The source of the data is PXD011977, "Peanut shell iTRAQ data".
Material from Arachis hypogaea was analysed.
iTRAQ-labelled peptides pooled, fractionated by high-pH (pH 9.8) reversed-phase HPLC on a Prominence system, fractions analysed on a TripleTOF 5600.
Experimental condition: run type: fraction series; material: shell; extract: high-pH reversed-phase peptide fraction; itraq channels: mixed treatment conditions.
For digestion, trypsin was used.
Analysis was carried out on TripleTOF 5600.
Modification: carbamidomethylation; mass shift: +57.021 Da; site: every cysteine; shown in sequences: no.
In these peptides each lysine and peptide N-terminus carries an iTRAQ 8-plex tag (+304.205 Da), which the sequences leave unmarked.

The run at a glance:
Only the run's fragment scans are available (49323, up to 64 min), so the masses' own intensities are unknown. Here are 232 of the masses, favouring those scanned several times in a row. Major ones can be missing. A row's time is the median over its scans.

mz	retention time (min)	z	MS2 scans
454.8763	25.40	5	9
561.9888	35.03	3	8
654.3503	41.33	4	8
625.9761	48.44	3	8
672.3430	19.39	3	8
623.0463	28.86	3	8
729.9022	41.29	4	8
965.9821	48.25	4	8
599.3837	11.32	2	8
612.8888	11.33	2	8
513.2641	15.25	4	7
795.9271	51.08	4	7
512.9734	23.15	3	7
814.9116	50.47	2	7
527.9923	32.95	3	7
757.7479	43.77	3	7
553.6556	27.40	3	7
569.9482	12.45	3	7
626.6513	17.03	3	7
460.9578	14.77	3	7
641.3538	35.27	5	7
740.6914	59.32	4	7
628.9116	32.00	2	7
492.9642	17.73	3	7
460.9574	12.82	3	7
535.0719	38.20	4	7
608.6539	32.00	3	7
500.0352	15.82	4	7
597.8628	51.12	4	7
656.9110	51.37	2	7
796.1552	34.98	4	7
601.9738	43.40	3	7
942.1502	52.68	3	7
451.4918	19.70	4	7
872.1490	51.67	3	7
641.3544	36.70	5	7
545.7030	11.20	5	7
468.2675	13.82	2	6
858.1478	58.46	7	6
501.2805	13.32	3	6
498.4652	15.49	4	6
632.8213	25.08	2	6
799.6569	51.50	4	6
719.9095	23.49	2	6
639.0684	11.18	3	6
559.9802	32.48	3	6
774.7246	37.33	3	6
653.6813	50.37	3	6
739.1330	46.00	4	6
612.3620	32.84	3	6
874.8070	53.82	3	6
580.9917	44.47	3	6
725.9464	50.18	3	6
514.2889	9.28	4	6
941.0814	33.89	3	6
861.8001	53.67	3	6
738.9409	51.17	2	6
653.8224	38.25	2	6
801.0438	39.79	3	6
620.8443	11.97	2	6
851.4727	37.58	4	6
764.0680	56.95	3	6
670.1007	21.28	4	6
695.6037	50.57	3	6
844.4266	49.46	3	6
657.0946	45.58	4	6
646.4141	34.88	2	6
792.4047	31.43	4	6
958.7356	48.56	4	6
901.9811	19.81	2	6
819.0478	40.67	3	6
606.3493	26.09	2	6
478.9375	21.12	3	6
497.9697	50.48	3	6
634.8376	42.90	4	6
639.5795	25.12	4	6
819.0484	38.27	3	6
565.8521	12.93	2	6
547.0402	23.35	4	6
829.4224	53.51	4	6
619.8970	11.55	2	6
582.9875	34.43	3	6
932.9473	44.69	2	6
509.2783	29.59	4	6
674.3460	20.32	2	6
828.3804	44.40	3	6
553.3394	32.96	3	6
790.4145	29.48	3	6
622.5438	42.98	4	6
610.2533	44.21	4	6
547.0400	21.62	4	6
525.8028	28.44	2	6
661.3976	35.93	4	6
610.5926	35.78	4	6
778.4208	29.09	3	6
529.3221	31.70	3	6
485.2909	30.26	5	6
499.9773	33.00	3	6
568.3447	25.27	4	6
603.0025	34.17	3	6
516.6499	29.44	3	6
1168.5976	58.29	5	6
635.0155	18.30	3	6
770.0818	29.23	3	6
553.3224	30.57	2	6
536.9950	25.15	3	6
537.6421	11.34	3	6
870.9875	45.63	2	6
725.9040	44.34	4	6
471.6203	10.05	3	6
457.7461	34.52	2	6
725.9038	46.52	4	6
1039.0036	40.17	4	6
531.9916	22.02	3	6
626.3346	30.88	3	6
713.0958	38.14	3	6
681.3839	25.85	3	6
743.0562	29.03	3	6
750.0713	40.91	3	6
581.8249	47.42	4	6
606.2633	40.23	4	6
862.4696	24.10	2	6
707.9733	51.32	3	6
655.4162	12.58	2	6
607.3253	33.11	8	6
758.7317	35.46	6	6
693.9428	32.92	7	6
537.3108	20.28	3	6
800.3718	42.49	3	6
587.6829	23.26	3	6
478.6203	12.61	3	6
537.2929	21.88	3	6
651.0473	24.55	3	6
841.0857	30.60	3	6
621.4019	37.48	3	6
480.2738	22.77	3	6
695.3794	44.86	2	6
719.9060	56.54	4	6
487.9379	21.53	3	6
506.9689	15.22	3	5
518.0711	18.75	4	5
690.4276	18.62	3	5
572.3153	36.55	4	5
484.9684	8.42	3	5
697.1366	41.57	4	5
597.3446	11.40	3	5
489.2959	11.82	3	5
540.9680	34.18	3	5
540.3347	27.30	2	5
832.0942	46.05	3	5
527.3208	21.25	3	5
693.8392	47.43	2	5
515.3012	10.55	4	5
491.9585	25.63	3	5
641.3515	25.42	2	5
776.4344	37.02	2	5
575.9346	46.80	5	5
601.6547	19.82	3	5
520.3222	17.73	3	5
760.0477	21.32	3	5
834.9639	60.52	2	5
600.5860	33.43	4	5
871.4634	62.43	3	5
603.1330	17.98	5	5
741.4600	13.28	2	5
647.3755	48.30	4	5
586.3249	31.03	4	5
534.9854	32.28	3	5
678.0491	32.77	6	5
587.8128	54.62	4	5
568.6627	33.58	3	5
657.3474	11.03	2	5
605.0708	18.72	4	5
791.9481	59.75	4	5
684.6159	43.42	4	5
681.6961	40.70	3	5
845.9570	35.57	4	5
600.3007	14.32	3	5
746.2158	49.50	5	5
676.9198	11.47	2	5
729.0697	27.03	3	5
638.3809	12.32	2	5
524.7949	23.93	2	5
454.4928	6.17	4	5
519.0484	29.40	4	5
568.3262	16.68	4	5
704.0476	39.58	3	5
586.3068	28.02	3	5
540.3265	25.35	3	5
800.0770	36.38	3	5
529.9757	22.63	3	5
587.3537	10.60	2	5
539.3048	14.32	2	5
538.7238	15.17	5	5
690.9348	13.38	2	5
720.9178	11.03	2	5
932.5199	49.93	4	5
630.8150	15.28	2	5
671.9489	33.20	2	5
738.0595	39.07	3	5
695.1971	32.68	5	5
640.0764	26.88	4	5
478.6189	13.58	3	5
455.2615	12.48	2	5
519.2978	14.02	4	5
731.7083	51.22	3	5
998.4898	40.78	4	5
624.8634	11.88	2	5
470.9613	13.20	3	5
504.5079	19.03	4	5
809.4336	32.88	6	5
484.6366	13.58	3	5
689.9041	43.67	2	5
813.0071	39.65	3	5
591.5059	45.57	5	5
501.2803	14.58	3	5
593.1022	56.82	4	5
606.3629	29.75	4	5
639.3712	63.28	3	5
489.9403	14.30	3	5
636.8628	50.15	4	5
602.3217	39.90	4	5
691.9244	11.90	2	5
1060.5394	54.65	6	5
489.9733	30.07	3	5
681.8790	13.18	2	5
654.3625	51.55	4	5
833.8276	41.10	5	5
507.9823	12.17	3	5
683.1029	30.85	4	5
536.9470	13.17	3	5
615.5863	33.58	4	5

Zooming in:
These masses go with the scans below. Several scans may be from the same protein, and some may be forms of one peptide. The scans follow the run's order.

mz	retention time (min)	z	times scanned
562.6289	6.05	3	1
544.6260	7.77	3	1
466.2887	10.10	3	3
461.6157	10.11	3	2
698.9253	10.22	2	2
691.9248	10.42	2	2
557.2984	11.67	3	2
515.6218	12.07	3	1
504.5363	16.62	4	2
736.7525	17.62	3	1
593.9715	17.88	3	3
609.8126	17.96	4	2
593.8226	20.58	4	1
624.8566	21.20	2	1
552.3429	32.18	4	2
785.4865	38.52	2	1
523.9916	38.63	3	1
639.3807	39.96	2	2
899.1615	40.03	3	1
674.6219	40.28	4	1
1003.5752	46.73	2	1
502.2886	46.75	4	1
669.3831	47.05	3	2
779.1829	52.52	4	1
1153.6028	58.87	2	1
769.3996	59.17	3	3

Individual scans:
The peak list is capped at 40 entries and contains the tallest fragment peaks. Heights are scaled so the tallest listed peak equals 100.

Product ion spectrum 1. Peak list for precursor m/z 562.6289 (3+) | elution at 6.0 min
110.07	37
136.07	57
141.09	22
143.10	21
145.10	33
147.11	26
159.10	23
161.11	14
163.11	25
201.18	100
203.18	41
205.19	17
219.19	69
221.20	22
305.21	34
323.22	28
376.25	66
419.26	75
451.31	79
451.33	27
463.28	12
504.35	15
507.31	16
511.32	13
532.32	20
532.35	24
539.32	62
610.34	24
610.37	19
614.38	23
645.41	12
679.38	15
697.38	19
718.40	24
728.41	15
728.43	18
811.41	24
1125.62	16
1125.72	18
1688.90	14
Best candidate: AYASNM[Oxidation]GGYK - confident, 99%
Source protein: Glucose-1-phosphate adenylyltransferase (Ahy_B07g088868, A0A444YFQ5)
Annotated peaks:
136.07	Y immonium
305.21	tag ion
376.25	b1
451.31	y1
511.32	a2
539.32	b2
610.34	b3
614.38	y2
679.38	b4-H2O
697.38	b4
728.43	y4
811.41	b5

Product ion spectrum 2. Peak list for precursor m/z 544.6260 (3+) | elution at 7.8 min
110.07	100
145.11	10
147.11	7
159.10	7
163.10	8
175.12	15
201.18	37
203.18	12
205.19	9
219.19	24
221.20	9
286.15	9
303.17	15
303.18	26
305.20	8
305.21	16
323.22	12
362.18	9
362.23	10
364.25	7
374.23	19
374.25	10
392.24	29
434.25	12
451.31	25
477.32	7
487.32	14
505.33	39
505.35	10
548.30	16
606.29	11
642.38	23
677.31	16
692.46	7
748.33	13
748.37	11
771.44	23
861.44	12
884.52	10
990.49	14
Best candidate: SIHELAATSDQR - confident, 99%
Source protein: SH3 domain-containing protein (Ahy_B03g064569, A0A444ZZW2)
Annotated peaks:
110.07	H immonium
175.12	y1
286.15	y2-NH3
303.18	y2
364.25	a1
392.24	b1
487.32	b2-H2O
505.33	b2
606.29	y5
642.38	b3
677.31	y6
748.37	y7
771.44	b4
861.44	y8
884.52	b5
990.49	y9

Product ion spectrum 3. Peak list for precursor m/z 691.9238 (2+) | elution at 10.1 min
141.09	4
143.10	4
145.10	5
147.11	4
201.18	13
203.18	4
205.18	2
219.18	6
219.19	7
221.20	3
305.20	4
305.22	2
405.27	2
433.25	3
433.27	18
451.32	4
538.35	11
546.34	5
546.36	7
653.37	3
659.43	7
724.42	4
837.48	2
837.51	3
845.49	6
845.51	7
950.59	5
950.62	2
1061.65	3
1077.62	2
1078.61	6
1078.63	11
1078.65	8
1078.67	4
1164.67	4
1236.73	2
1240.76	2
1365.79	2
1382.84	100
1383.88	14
Best candidate: QLLADSK - confident, 99%
Source protein: UTP-monosaccharide-1-phosphate uridylyltransferase (Ahy_A08g038181, A0A445BST8)
Annotated peaks:
405.27	a1
433.27	b1
451.32	y1
538.35	y2
546.36	b2
653.37	y3
659.43	b3
724.42	y4
837.51	y5
845.51	b5
950.59	y6

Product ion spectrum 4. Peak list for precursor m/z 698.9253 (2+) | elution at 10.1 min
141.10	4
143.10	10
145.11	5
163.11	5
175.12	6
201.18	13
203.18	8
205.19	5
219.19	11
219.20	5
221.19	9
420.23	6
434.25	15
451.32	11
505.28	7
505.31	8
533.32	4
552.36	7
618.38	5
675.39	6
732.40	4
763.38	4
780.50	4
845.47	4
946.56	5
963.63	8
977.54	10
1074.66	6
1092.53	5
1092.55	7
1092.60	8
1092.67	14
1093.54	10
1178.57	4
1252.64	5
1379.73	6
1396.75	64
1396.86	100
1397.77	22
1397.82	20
Best candidate: EAIGGITK - fairly confident, 90%
Source protein: UTP-monosaccharide-1-phosphate uridylyltransferase (Ahy_A08g038181, A0A445BST8)
Annotated peaks:
434.25	b1
451.32	y1
505.31	b2
552.36	y2
618.38	b3
946.56	b7
963.63	y7

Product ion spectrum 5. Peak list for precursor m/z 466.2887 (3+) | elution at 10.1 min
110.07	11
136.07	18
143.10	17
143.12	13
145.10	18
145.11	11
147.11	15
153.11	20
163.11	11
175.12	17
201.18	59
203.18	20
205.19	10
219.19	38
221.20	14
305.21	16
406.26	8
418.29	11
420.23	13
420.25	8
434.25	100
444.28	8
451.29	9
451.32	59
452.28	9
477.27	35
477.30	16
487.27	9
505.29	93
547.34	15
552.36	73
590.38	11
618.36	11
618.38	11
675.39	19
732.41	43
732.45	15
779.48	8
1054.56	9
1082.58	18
The same neutral mass as scan 4, at another charge and at about the same time. Shared peaks include that scan's b1, y1 and y2.
Best candidate: EAIGGITK - confident, 99%
Source protein: UTP-monosaccharide-1-phosphate uridylyltransferase (Ahy_A08g038181, A0A445BST8)
Annotated peaks:
434.25	b1
451.32	y1
487.27	b2-H2O
505.29	b2
552.36	y2
675.39	b4
732.41	b5
779.48	y5

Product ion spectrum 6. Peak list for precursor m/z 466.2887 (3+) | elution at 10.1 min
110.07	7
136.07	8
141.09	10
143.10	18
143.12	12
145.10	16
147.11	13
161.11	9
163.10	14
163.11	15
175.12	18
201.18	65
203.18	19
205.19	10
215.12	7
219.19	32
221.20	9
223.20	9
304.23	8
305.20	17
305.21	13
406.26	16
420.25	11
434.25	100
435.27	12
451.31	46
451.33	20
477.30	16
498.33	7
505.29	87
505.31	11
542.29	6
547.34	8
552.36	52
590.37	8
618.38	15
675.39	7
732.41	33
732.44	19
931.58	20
The same precursor as scan 5 and at about the same time. Shared peaks include scan 5's b1, b2, b4, b5, y1 and y2.
Best candidate: EAIGGITK - confident, 99%
Source protein: UTP-monosaccharide-1-phosphate uridylyltransferase (Ahy_A08g038181, A0A445BST8)
Annotated peaks:
406.26	a1
434.25	b1
451.31	y1
477.30	a2
505.29	b2
552.36	y2
590.37	a3
618.38	b3
675.39	b4
732.41	b5

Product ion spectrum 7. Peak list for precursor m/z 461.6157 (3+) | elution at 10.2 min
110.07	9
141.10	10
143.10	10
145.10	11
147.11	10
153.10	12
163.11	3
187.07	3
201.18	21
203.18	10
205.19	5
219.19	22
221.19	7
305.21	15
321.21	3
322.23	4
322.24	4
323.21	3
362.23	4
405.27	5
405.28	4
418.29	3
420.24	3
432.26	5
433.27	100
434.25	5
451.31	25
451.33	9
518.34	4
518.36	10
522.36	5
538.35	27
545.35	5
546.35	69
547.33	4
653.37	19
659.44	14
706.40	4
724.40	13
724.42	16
Same neutral mass as scan 3, in a different charge state and at about the same time. Recurring here: that scan's b1, b2, b3, y1, y2, y3 and y4.
Best candidate: QLLADSK - confident, 99%
Source protein: UTP-monosaccharide-1-phosphate uridylyltransferase (Ahy_A08g038181, A0A445BST8)
Annotated peaks:
187.07	internal AD
405.28	a1
433.27	b1
451.31	y1
518.36	a2
538.35	y2
546.35	b2
653.37	y3
659.44	b3
706.40	y4-H2O
724.42	y4

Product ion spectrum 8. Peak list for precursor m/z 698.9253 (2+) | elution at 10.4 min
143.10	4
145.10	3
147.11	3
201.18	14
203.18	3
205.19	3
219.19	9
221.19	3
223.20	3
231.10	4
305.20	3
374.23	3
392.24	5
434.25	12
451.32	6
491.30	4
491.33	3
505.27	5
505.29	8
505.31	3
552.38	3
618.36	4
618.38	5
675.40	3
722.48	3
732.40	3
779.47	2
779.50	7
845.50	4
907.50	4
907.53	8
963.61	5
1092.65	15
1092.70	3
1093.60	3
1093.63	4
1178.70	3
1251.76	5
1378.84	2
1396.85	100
Same precursor as scan 4 and at about the same time. The peaks in common include scan 4's b1, b3, y1 and y7.
Best candidate: EAIGGITK - fairly confident, 90%
Source protein: UTP-monosaccharide-1-phosphate uridylyltransferase (Ahy_A08g038181, A0A445BST8)
Annotated peaks:
434.25	b1
451.32	y1
505.29	b2
618.38	b3
675.40	b4
722.48	y4
779.50	y5
845.50	b6
963.61	y7
1396.85	parent

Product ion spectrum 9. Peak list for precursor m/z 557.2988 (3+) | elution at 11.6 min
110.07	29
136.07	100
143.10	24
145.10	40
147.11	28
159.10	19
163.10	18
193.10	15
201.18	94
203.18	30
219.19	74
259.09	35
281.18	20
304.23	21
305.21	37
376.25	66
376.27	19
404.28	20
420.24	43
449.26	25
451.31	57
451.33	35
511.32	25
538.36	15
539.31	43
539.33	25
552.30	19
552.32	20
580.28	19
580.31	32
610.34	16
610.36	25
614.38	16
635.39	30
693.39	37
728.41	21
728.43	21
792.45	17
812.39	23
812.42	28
Compared with scan 1, the neutral mass is about 15.99 Da lighter. Recurring here: scan 1's b1, b2, y1, y2 and y4.
Best candidate: AYASNMGGYK - confident, 99%
Source protein: Glucose-1-phosphate adenylyltransferase (Ahy_B07g088868, A0A444YFQ5)
Annotated peaks:
136.07	Y immonium
376.25	b1
451.31	y1
511.32	a2
539.31	b2
610.36	b3
614.38	y2
728.43	y4

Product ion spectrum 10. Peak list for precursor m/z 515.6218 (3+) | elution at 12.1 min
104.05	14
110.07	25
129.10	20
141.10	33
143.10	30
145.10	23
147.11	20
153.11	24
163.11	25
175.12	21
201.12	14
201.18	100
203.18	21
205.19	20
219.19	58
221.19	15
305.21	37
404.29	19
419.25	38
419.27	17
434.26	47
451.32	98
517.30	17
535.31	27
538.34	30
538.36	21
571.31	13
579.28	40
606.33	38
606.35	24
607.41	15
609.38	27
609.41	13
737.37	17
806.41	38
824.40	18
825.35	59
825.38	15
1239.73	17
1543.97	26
Best candidate: NCMDIGVK - fairly confident, 95%
Source protein: Kunitz-type trypsin inhibitor (Ahy_B09g095435, A0A444XDS8)
Annotated peaks:
104.05	M immonium
451.32	y1
579.28	b2
607.41	y3
825.35	b4

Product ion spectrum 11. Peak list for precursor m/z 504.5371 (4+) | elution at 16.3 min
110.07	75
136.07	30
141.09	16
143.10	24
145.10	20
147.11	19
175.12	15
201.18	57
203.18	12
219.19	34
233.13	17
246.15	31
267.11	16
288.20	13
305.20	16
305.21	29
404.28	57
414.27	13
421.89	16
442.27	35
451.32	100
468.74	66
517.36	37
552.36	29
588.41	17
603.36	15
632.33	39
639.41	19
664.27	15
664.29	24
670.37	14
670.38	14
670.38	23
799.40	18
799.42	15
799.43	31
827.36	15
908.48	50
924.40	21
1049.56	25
Best candidate: HLDEHLVDISTK - confident, 99%
Source protein: DnaJ protein ERDJ3B (Ahy_B09g095314, A0A444XE94)
Annotated peaks:
110.07	H immonium
267.11	internal EH
414.27	a1
421.89	b8+++
442.27	b1
451.32	y1
468.74	b5++
552.36	y2
632.33	b8++
670.38	b3
799.42	b4
1049.56	b6

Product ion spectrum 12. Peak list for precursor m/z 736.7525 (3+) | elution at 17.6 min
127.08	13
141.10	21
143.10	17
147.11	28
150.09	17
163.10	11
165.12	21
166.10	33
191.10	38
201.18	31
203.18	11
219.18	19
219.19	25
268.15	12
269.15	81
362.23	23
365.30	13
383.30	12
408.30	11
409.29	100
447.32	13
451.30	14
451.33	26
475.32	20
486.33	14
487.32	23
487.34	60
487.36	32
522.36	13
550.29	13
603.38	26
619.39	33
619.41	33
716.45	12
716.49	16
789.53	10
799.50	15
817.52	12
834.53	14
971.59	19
Best candidate: unassigned

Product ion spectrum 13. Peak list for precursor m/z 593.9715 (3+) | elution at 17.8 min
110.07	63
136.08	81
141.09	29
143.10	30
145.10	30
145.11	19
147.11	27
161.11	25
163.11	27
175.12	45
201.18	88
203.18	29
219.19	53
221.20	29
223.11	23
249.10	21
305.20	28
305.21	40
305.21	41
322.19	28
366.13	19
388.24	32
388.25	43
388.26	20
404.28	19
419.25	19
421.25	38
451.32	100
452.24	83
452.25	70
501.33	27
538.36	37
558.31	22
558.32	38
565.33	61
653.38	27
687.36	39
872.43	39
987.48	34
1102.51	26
Best candidate: M[Oxidation]LLDN[Deamidated]GQEHVFR - fairly confident, 90%
Source protein: UTP-monosaccharide-1-phosphate uridylyltransferase (Ahy_A08g038181, A0A445BST8)
Annotated peaks:
110.07	H immonium
175.12	y1
305.21	tag ion
322.19	y2
421.25	y3
452.25	b1
558.32	y4
565.33	b2
687.36	y5
872.43	y7
987.48	y8
1102.51	y9

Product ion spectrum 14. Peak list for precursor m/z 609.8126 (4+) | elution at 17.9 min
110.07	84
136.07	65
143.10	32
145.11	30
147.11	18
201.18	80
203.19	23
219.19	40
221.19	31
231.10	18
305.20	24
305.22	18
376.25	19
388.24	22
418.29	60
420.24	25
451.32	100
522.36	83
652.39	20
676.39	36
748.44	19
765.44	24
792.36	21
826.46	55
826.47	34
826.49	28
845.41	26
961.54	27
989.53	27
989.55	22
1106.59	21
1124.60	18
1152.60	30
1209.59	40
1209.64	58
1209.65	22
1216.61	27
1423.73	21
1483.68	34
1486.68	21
Best candidate: IHGVDYYGMTETNEAK - confident, 99%
Source protein: C2H2-type domain-containing protein (Ahy_B08g090203, A0A444XZR6)
Annotated peaks:
110.07	H immonium
136.07	Y immonium
231.10	internal TE
418.29	b1
451.32	y1
522.36	y2
765.44	y4
826.47	b5
961.54	a6
989.53	b6
1124.60	a7
1152.60	b7
1209.59	y8-H2O
1209.64	b8

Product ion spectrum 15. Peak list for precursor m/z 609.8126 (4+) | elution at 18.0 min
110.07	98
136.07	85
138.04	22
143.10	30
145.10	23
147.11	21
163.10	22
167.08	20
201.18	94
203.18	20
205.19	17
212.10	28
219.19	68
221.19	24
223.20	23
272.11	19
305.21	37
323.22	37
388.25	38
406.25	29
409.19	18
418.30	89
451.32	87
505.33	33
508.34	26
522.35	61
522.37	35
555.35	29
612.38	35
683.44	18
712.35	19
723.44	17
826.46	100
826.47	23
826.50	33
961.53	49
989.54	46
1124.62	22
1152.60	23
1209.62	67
The same precursor as scan 14 and at about the same time. Shared peaks include that scan's b1, b5, b6, b7, b8, y1 and y2.
Best candidate: IHGVDYYGMTETNEAK - confident, 99%
Source protein: C2H2-type domain-containing protein (Ahy_B08g090203, A0A444XZR6)
Annotated peaks:
110.07	H immonium
136.07	Y immonium
305.21	tag ion
418.30	b1
451.32	y1
505.33	y2-NH3
522.35	y2
555.35	b2
612.38	b3
712.35	b10-H2O++
826.47	b5
961.53	a6
989.54	b6
1152.60	b7
1209.62	b8

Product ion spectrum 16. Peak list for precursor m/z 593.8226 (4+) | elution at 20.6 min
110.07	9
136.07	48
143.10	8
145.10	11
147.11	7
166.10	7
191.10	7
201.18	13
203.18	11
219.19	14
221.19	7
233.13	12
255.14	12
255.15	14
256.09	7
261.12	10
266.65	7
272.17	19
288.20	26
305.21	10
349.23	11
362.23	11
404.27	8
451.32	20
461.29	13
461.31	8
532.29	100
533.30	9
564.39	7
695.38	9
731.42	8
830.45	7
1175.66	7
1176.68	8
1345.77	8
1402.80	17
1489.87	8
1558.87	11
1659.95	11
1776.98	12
Best candidate: GVQYARPVLGGSSTYPYPR - fairly confident, 90%
Source protein: Lipoxygenase (Ahy_A09g046047, A0A445BNU6)
Annotated peaks:
136.07	Y immonium
261.12	internal YP
266.65	y4++
272.17	y2
362.23	b1
461.31	b2
532.29	y4
830.45	b14-H2O++
1345.77	b10
1402.80	b11
1558.87	b13-H2O

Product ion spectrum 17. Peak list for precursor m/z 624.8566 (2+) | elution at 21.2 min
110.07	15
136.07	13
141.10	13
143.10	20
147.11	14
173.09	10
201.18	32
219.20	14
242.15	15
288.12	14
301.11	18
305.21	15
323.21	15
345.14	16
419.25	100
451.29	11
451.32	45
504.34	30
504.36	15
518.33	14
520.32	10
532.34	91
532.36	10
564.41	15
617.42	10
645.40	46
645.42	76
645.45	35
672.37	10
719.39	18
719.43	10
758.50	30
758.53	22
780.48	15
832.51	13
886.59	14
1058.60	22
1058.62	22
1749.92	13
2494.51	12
Best candidate: unknown

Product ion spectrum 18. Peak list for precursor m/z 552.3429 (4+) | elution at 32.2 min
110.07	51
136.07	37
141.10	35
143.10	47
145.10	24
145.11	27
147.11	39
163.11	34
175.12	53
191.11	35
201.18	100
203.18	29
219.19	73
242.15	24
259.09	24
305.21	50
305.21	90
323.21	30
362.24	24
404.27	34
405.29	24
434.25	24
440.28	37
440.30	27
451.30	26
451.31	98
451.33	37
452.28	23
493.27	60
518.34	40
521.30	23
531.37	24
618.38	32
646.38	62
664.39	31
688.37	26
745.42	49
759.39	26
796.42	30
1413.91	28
Best candidate: VNQFIEVRPGIVVK - fairly confident, 90%
Source protein: protein-synthesizing GTPase (Ahy_A03g010985, A0A445DP66)
Annotated peaks:
305.21	tag ion
404.27	b1
451.31	y1
618.38	a3
646.38	b3
1413.91	y10

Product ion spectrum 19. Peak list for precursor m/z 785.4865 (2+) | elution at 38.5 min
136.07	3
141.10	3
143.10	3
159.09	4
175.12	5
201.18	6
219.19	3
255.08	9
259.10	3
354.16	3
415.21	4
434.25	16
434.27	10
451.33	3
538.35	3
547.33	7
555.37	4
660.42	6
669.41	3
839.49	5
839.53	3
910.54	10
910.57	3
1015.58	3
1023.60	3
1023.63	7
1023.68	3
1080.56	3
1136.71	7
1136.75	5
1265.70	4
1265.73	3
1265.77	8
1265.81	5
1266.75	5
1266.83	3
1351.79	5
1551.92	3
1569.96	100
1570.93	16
Best candidate: EIIAGLNPGLIR - confident, 99%
Source protein: Lipoxygenase (Ahy_A09g046047, A0A445BNU6)
Annotated peaks:
175.12	y1
434.25	b1
547.33	b2
555.37	y5
660.42	b3
669.41	y6
839.49	y8
910.54	y9
1015.58	b7
1023.63	y10
1136.71	y11
1265.73	b10-NH3
1569.96	parent

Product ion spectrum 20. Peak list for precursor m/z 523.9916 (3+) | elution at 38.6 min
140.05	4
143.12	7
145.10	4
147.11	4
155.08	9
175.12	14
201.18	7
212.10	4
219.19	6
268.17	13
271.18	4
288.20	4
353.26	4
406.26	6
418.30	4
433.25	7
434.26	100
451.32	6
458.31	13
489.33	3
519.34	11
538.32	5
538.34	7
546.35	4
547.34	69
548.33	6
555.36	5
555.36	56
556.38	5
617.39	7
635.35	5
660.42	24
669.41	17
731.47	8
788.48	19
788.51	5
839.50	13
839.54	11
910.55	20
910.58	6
Same neutral mass as scan 19, at another charge and at about the same time. Recurring here: that scan's b1, b2, b3, y1, y5, y6, y8 and y9.
Best candidate: EIIAGLNPGLIR - confident, 99%
Source protein: Lipoxygenase (Ahy_A09g046047, A0A445BNU6)
Annotated peaks:
155.08	internal PG
175.12	y1
212.10	internal NP
268.17	internal PGL
271.18	y2-NH3
288.20	y2
406.26	a1
434.26	b1
458.31	y4
519.34	a2
547.34	b2
555.36	y5
660.42	b3
669.41	y6
731.47	b4
788.48	b5
839.50	y8
910.55	y9

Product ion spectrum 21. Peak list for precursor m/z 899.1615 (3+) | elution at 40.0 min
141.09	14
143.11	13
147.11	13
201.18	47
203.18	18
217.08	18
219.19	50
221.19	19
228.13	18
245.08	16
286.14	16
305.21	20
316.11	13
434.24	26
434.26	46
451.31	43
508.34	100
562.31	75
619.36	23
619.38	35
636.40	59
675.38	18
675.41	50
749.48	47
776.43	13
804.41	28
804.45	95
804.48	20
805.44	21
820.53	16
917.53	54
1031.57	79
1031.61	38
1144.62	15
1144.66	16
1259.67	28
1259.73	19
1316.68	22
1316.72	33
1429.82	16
Best candidate: EQLELNLDGLTTDEAIQGK - confident, 99%
Source protein: Lipoxygenase (Ahy_A09g046047, A0A445BNU6)
Annotated peaks:
217.08	internal TD
245.08	internal DE
286.14	internal LDG
316.11	internal DEA
434.26	b1
451.31	y1
508.34	y2
562.31	b2
619.36	y3-NH3
636.40	y3
675.41	b3
749.48	y4
804.45	b4
820.53	y5
917.53	b5
1031.57	b6
1144.66	b7
1259.67	b8
1316.68	b9
1429.82	b10

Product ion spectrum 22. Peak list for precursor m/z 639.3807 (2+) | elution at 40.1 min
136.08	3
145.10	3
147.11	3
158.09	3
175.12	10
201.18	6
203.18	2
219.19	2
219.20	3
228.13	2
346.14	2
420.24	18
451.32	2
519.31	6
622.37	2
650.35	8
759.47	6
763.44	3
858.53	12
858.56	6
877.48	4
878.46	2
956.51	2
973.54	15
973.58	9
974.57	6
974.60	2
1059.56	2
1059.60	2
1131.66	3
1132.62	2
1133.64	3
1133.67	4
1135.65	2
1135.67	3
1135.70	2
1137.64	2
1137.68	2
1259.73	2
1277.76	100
Best candidate: DVMLNLLR - confident, 99%
Source protein: Glucose-1-phosphate adenylyltransferase (Ahy_B07g088868, A0A444YFQ5)
Annotated peaks:
158.09	y1-NH3
175.12	y1
420.24	b1
519.31	b2
650.35	b3
759.47	y6
763.44	b4
858.53	y7
877.48	b5
973.54	b6-NH3
1277.76	parent

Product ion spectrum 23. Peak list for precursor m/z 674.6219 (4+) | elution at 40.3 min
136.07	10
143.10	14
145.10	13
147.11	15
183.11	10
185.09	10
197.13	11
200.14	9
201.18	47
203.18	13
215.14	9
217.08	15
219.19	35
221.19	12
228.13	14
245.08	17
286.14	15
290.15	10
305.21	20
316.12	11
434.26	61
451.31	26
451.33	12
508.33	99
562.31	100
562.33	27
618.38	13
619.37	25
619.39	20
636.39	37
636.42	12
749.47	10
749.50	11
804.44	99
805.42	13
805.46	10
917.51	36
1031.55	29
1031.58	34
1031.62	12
Same neutral mass as scan 21, at another charge and at about the same time. Shared peaks include scan 21's b2, b4, b5, b6, y1, y2, y3 and y4.
Best candidate: EQLELNLDGLTTDEAIQGK - fairly confident, 90%
Source protein: Lipoxygenase (Ahy_A09g046047, A0A445BNU6)
Annotated peaks:
197.13	internal LT-H2O
200.14	internal LN-CO
215.14	internal LT
217.08	internal TD
228.13	internal LN
245.08	internal DE
305.21	tag ion
434.26	b1
451.31	y1
508.33	y2
562.31	b2
618.38	y3-H2O
619.37	y3-NH3
636.39	y3
749.47	y4
804.44	b4
917.51	b5
1031.58	b6

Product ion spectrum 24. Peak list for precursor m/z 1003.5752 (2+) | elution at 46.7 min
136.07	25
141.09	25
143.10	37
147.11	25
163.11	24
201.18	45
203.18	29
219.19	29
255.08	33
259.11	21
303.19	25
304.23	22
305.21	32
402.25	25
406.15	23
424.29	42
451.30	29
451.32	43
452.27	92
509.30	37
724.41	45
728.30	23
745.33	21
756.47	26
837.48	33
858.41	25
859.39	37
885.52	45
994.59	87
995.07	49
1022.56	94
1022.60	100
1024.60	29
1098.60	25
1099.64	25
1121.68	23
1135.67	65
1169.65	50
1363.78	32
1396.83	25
Best candidate: FGTNLANVELQLVQR - confident, 99%
Source protein: Lipoxygenase (Ahy_A09g046047, A0A445BNU6)
Annotated peaks:
305.21	tag ion
402.25	y3
424.29	a1
452.27	b1
509.30	b2
724.41	b4
756.47	y6
837.48	b5
885.52	y7
995.07	parent-NH3++
1022.56	b7
1169.65	y10
1363.78	b10

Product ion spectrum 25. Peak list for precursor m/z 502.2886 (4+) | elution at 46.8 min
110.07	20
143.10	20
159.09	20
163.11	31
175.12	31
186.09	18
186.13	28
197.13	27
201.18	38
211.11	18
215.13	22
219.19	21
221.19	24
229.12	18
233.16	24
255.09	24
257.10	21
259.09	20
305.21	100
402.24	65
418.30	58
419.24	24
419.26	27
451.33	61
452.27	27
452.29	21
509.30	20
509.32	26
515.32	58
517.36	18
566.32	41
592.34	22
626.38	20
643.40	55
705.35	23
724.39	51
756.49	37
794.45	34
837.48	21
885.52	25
The same neutral mass as scan 24, in a different charge state and at about the same time. Shared peaks include that scan's b2, b4, b5, y3 and y7.
Best candidate: FGTNLANVELQLVQR - confident, 99%
Source protein: Lipoxygenase (Ahy_A09g046047, A0A445BNU6)
Annotated peaks:
175.12	y1
402.24	y3
509.30	b2
515.32	y4
592.34	b3-H2O
643.40	y5
724.39	b4
837.48	b5
885.52	y7

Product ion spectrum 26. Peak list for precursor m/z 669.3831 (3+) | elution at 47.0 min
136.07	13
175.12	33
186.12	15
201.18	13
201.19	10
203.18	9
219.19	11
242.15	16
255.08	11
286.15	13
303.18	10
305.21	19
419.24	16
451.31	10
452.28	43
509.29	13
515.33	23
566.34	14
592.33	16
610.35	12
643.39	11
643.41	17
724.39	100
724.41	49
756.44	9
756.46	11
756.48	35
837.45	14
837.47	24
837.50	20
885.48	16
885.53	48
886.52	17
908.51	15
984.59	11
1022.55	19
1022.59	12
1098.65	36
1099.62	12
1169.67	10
The same neutral mass as scan 25, in a different charge state and at about the same time. Recurring here: that scan's b4, b5, y1, y4, y5 and y7.
Best candidate: FGTNLANVELQLVQR - confident, 99%
Source protein: Lipoxygenase (Ahy_A09g046047, A0A445BNU6)
Annotated peaks:
175.12	y1
242.15	internal LQ
286.15	y2-NH3
303.18	y2
305.21	tag ion
452.28	b1
515.33	y4
592.33	b3-H2O
610.35	b3
643.39	y5
724.39	b4
756.46	y6
837.47	b5
885.53	y7
908.51	b6
984.59	y8
1022.55	b7
1098.65	y9
1169.67	y10

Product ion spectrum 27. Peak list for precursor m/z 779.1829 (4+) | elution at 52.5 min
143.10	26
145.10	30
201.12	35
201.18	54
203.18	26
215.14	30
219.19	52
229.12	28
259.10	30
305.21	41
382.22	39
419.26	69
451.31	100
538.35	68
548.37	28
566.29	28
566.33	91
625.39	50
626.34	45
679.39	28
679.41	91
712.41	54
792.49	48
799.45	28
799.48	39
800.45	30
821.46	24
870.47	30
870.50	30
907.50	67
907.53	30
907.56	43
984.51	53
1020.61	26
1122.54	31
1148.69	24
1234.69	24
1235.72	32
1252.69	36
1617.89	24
Best candidate: NFLLDLQSGTLELNPGLNASSSSK - confident, 99%
Source protein: C2H2-type domain-containing protein (Ahy_B08g090203, A0A444XZR6)
Annotated peaks:
305.21	tag ion
419.26	b1
451.31	y1
538.35	y2
566.33	b2
625.39	y3
626.34	y10++
679.41	b3
712.41	y4
792.49	b4
799.45	y5
870.47	y6
907.53	b5
984.51	y7
1020.61	b6
1617.89	b12-H2O

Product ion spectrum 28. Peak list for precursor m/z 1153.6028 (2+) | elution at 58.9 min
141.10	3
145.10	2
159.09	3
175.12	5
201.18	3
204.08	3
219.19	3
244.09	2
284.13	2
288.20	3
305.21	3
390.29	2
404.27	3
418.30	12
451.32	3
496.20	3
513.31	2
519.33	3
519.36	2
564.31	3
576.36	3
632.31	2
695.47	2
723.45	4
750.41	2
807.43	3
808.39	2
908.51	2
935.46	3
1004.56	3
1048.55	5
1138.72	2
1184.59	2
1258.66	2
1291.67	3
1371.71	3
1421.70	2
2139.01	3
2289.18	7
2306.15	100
Best candidate: LTGFYENEIQGWFEIR - confident, 99%
Source protein: Kunitz-type trypsin inhibitor (Ahy_B09g095435, A0A444XDS8)
Annotated peaks:
159.09	W immonium
175.12	y1
288.20	y2
305.21	tag ion
418.30	b1
519.33	b2
564.31	y4
576.36	b3
723.45	b4
750.41	y5
807.43	y6
935.46	y7
1048.55	y8
1371.71	b9

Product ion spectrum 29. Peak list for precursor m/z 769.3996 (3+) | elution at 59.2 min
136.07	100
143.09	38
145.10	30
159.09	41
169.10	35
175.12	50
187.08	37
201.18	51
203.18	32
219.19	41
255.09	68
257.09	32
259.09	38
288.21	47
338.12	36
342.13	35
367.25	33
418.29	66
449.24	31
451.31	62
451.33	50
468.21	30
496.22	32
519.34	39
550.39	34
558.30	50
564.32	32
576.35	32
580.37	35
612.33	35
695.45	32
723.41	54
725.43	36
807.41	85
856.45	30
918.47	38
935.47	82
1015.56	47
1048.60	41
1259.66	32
The same neutral mass as scan 28, in a different charge state and at about the same time. Recurring here: that scan's b1, b2, y1, y2, y4, y6 and y7.
Best candidate: LTGFYENEIQGWFEIR - confident, 99%
Source protein: Kunitz-type trypsin inhibitor (Ahy_B09g095435, A0A444XDS8)
Annotated peaks:
136.07	Y immonium
159.09	W immonium
175.12	y1
288.21	y2
418.29	b1
519.34	b2
564.32	y4
807.41	y6
935.47	y7
1015.56	b6

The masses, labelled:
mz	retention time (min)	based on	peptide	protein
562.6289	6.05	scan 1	AYASNM[Oxidation]GGYK	Glucose-1-phosphate adenylyltransferase (A0A444YFQ5)
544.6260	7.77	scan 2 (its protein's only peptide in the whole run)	SIHELAATSDQR	SH3 domain-containing protein (A0A444ZZW2) (rests on one peptide)
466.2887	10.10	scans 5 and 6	EAIGGITK	UTP-monosaccharide-1-phosphate uridylyltransferase (A0A445BST8)
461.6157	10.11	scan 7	QLLADSK	UTP-monosaccharide-1-phosphate uridylyltransferase (A0A445BST8)
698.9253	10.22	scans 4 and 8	EAIGGITK	UTP-monosaccharide-1-phosphate uridylyltransferase (A0A445BST8)
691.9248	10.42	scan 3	QLLADSK	UTP-monosaccharide-1-phosphate uridylyltransferase (A0A445BST8)
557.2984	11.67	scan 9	AYASNMGGYK	Glucose-1-phosphate adenylyltransferase (A0A444YFQ5)
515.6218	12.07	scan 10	NCMDIGVK	Kunitz-type trypsin inhibitor (A0A444XDS8)
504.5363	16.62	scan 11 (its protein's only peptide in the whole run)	HLDEHLVDISTK	DnaJ protein ERDJ3B (A0A444XE94) (rests on one peptide)
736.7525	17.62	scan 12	no label	-
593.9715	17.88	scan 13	M[Oxidation]LLDN[Deamidated]GQEHVFR	UTP-monosaccharide-1-phosphate uridylyltransferase (A0A445BST8)
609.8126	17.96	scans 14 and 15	IHGVDYYGMTETNEAK	C2H2-type domain-containing protein (A0A444XZR6)
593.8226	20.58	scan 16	GVQYARPVLGGSSTYPYPR	Lipoxygenase (A0A445BNU6)
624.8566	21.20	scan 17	no label	-
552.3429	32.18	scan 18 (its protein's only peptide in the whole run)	VNQFIEVRPGIVVK	protein-synthesizing GTPase (A0A445DP66) (rests on one peptide)
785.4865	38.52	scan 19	EIIAGLNPGLIR	Lipoxygenase (A0A445BNU6)
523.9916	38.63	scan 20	EIIAGLNPGLIR	Lipoxygenase (A0A445BNU6)
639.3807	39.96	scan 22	DVMLNLLR	Glucose-1-phosphate adenylyltransferase (A0A444YFQ5)
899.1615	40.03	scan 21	EQLELNLDGLTTDEAIQGK	Lipoxygenase (A0A445BNU6)
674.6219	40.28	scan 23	EQLELNLDGLTTDEAIQGK	Lipoxygenase (A0A445BNU6)
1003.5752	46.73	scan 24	FGTNLANVELQLVQR	Lipoxygenase (A0A445BNU6)
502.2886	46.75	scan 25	FGTNLANVELQLVQR	Lipoxygenase (A0A445BNU6)
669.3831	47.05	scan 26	FGTNLANVELQLVQR	Lipoxygenase (A0A445BNU6)
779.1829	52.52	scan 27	NFLLDLQSGTLELNPGLNASSSSK	C2H2-type domain-containing protein (A0A444XZR6)
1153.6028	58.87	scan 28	LTGFYENEIQGWFEIR	Kunitz-type trypsin inhibitor (A0A444XDS8)
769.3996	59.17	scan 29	LTGFYENEIQGWFEIR	Kunitz-type trypsin inhibitor (A0A444XDS8)

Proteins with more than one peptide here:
- Scans 1, 9 and 22: 2 peptides of Glucose-1-phosphate adenylyltransferase (Ahy_B07g088868, A0A444YFQ5). These scans cover residues 158-167 and 308-315 of its 521 residues.
- Scans 3, 4, 5, 6, 7, 8 and 13: 3 peptides of UTP-monosaccharide-1-phosphate uridylyltransferase (Ahy_A08g038181, A0A445BST8). These scans cover residues 22-33, 72-78 and 303-310 of its 612 residues.
- Scans 10, 28 and 29: 2 peptides of Kunitz-type trypsin inhibitor (Ahy_B09g095435, A0A444XDS8). These scans cover residues 135-150 and 167-174 of its 204 residues.
- Scans 14, 15 and 27: 2 peptides of C2H2-type domain-containing protein (Ahy_B08g090203, A0A444XZR6). These scans cover residues 94-117 and 238-253 of its 556 residues.
- Scans 16, 19, 20, 21, 23, 24, 25 and 26: 4 peptides of Lipoxygenase (Ahy_A09g046047, A0A445BNU6). These scans cover residues 213-231, 364-375, 401-419 and 802-816 of its 855 residues.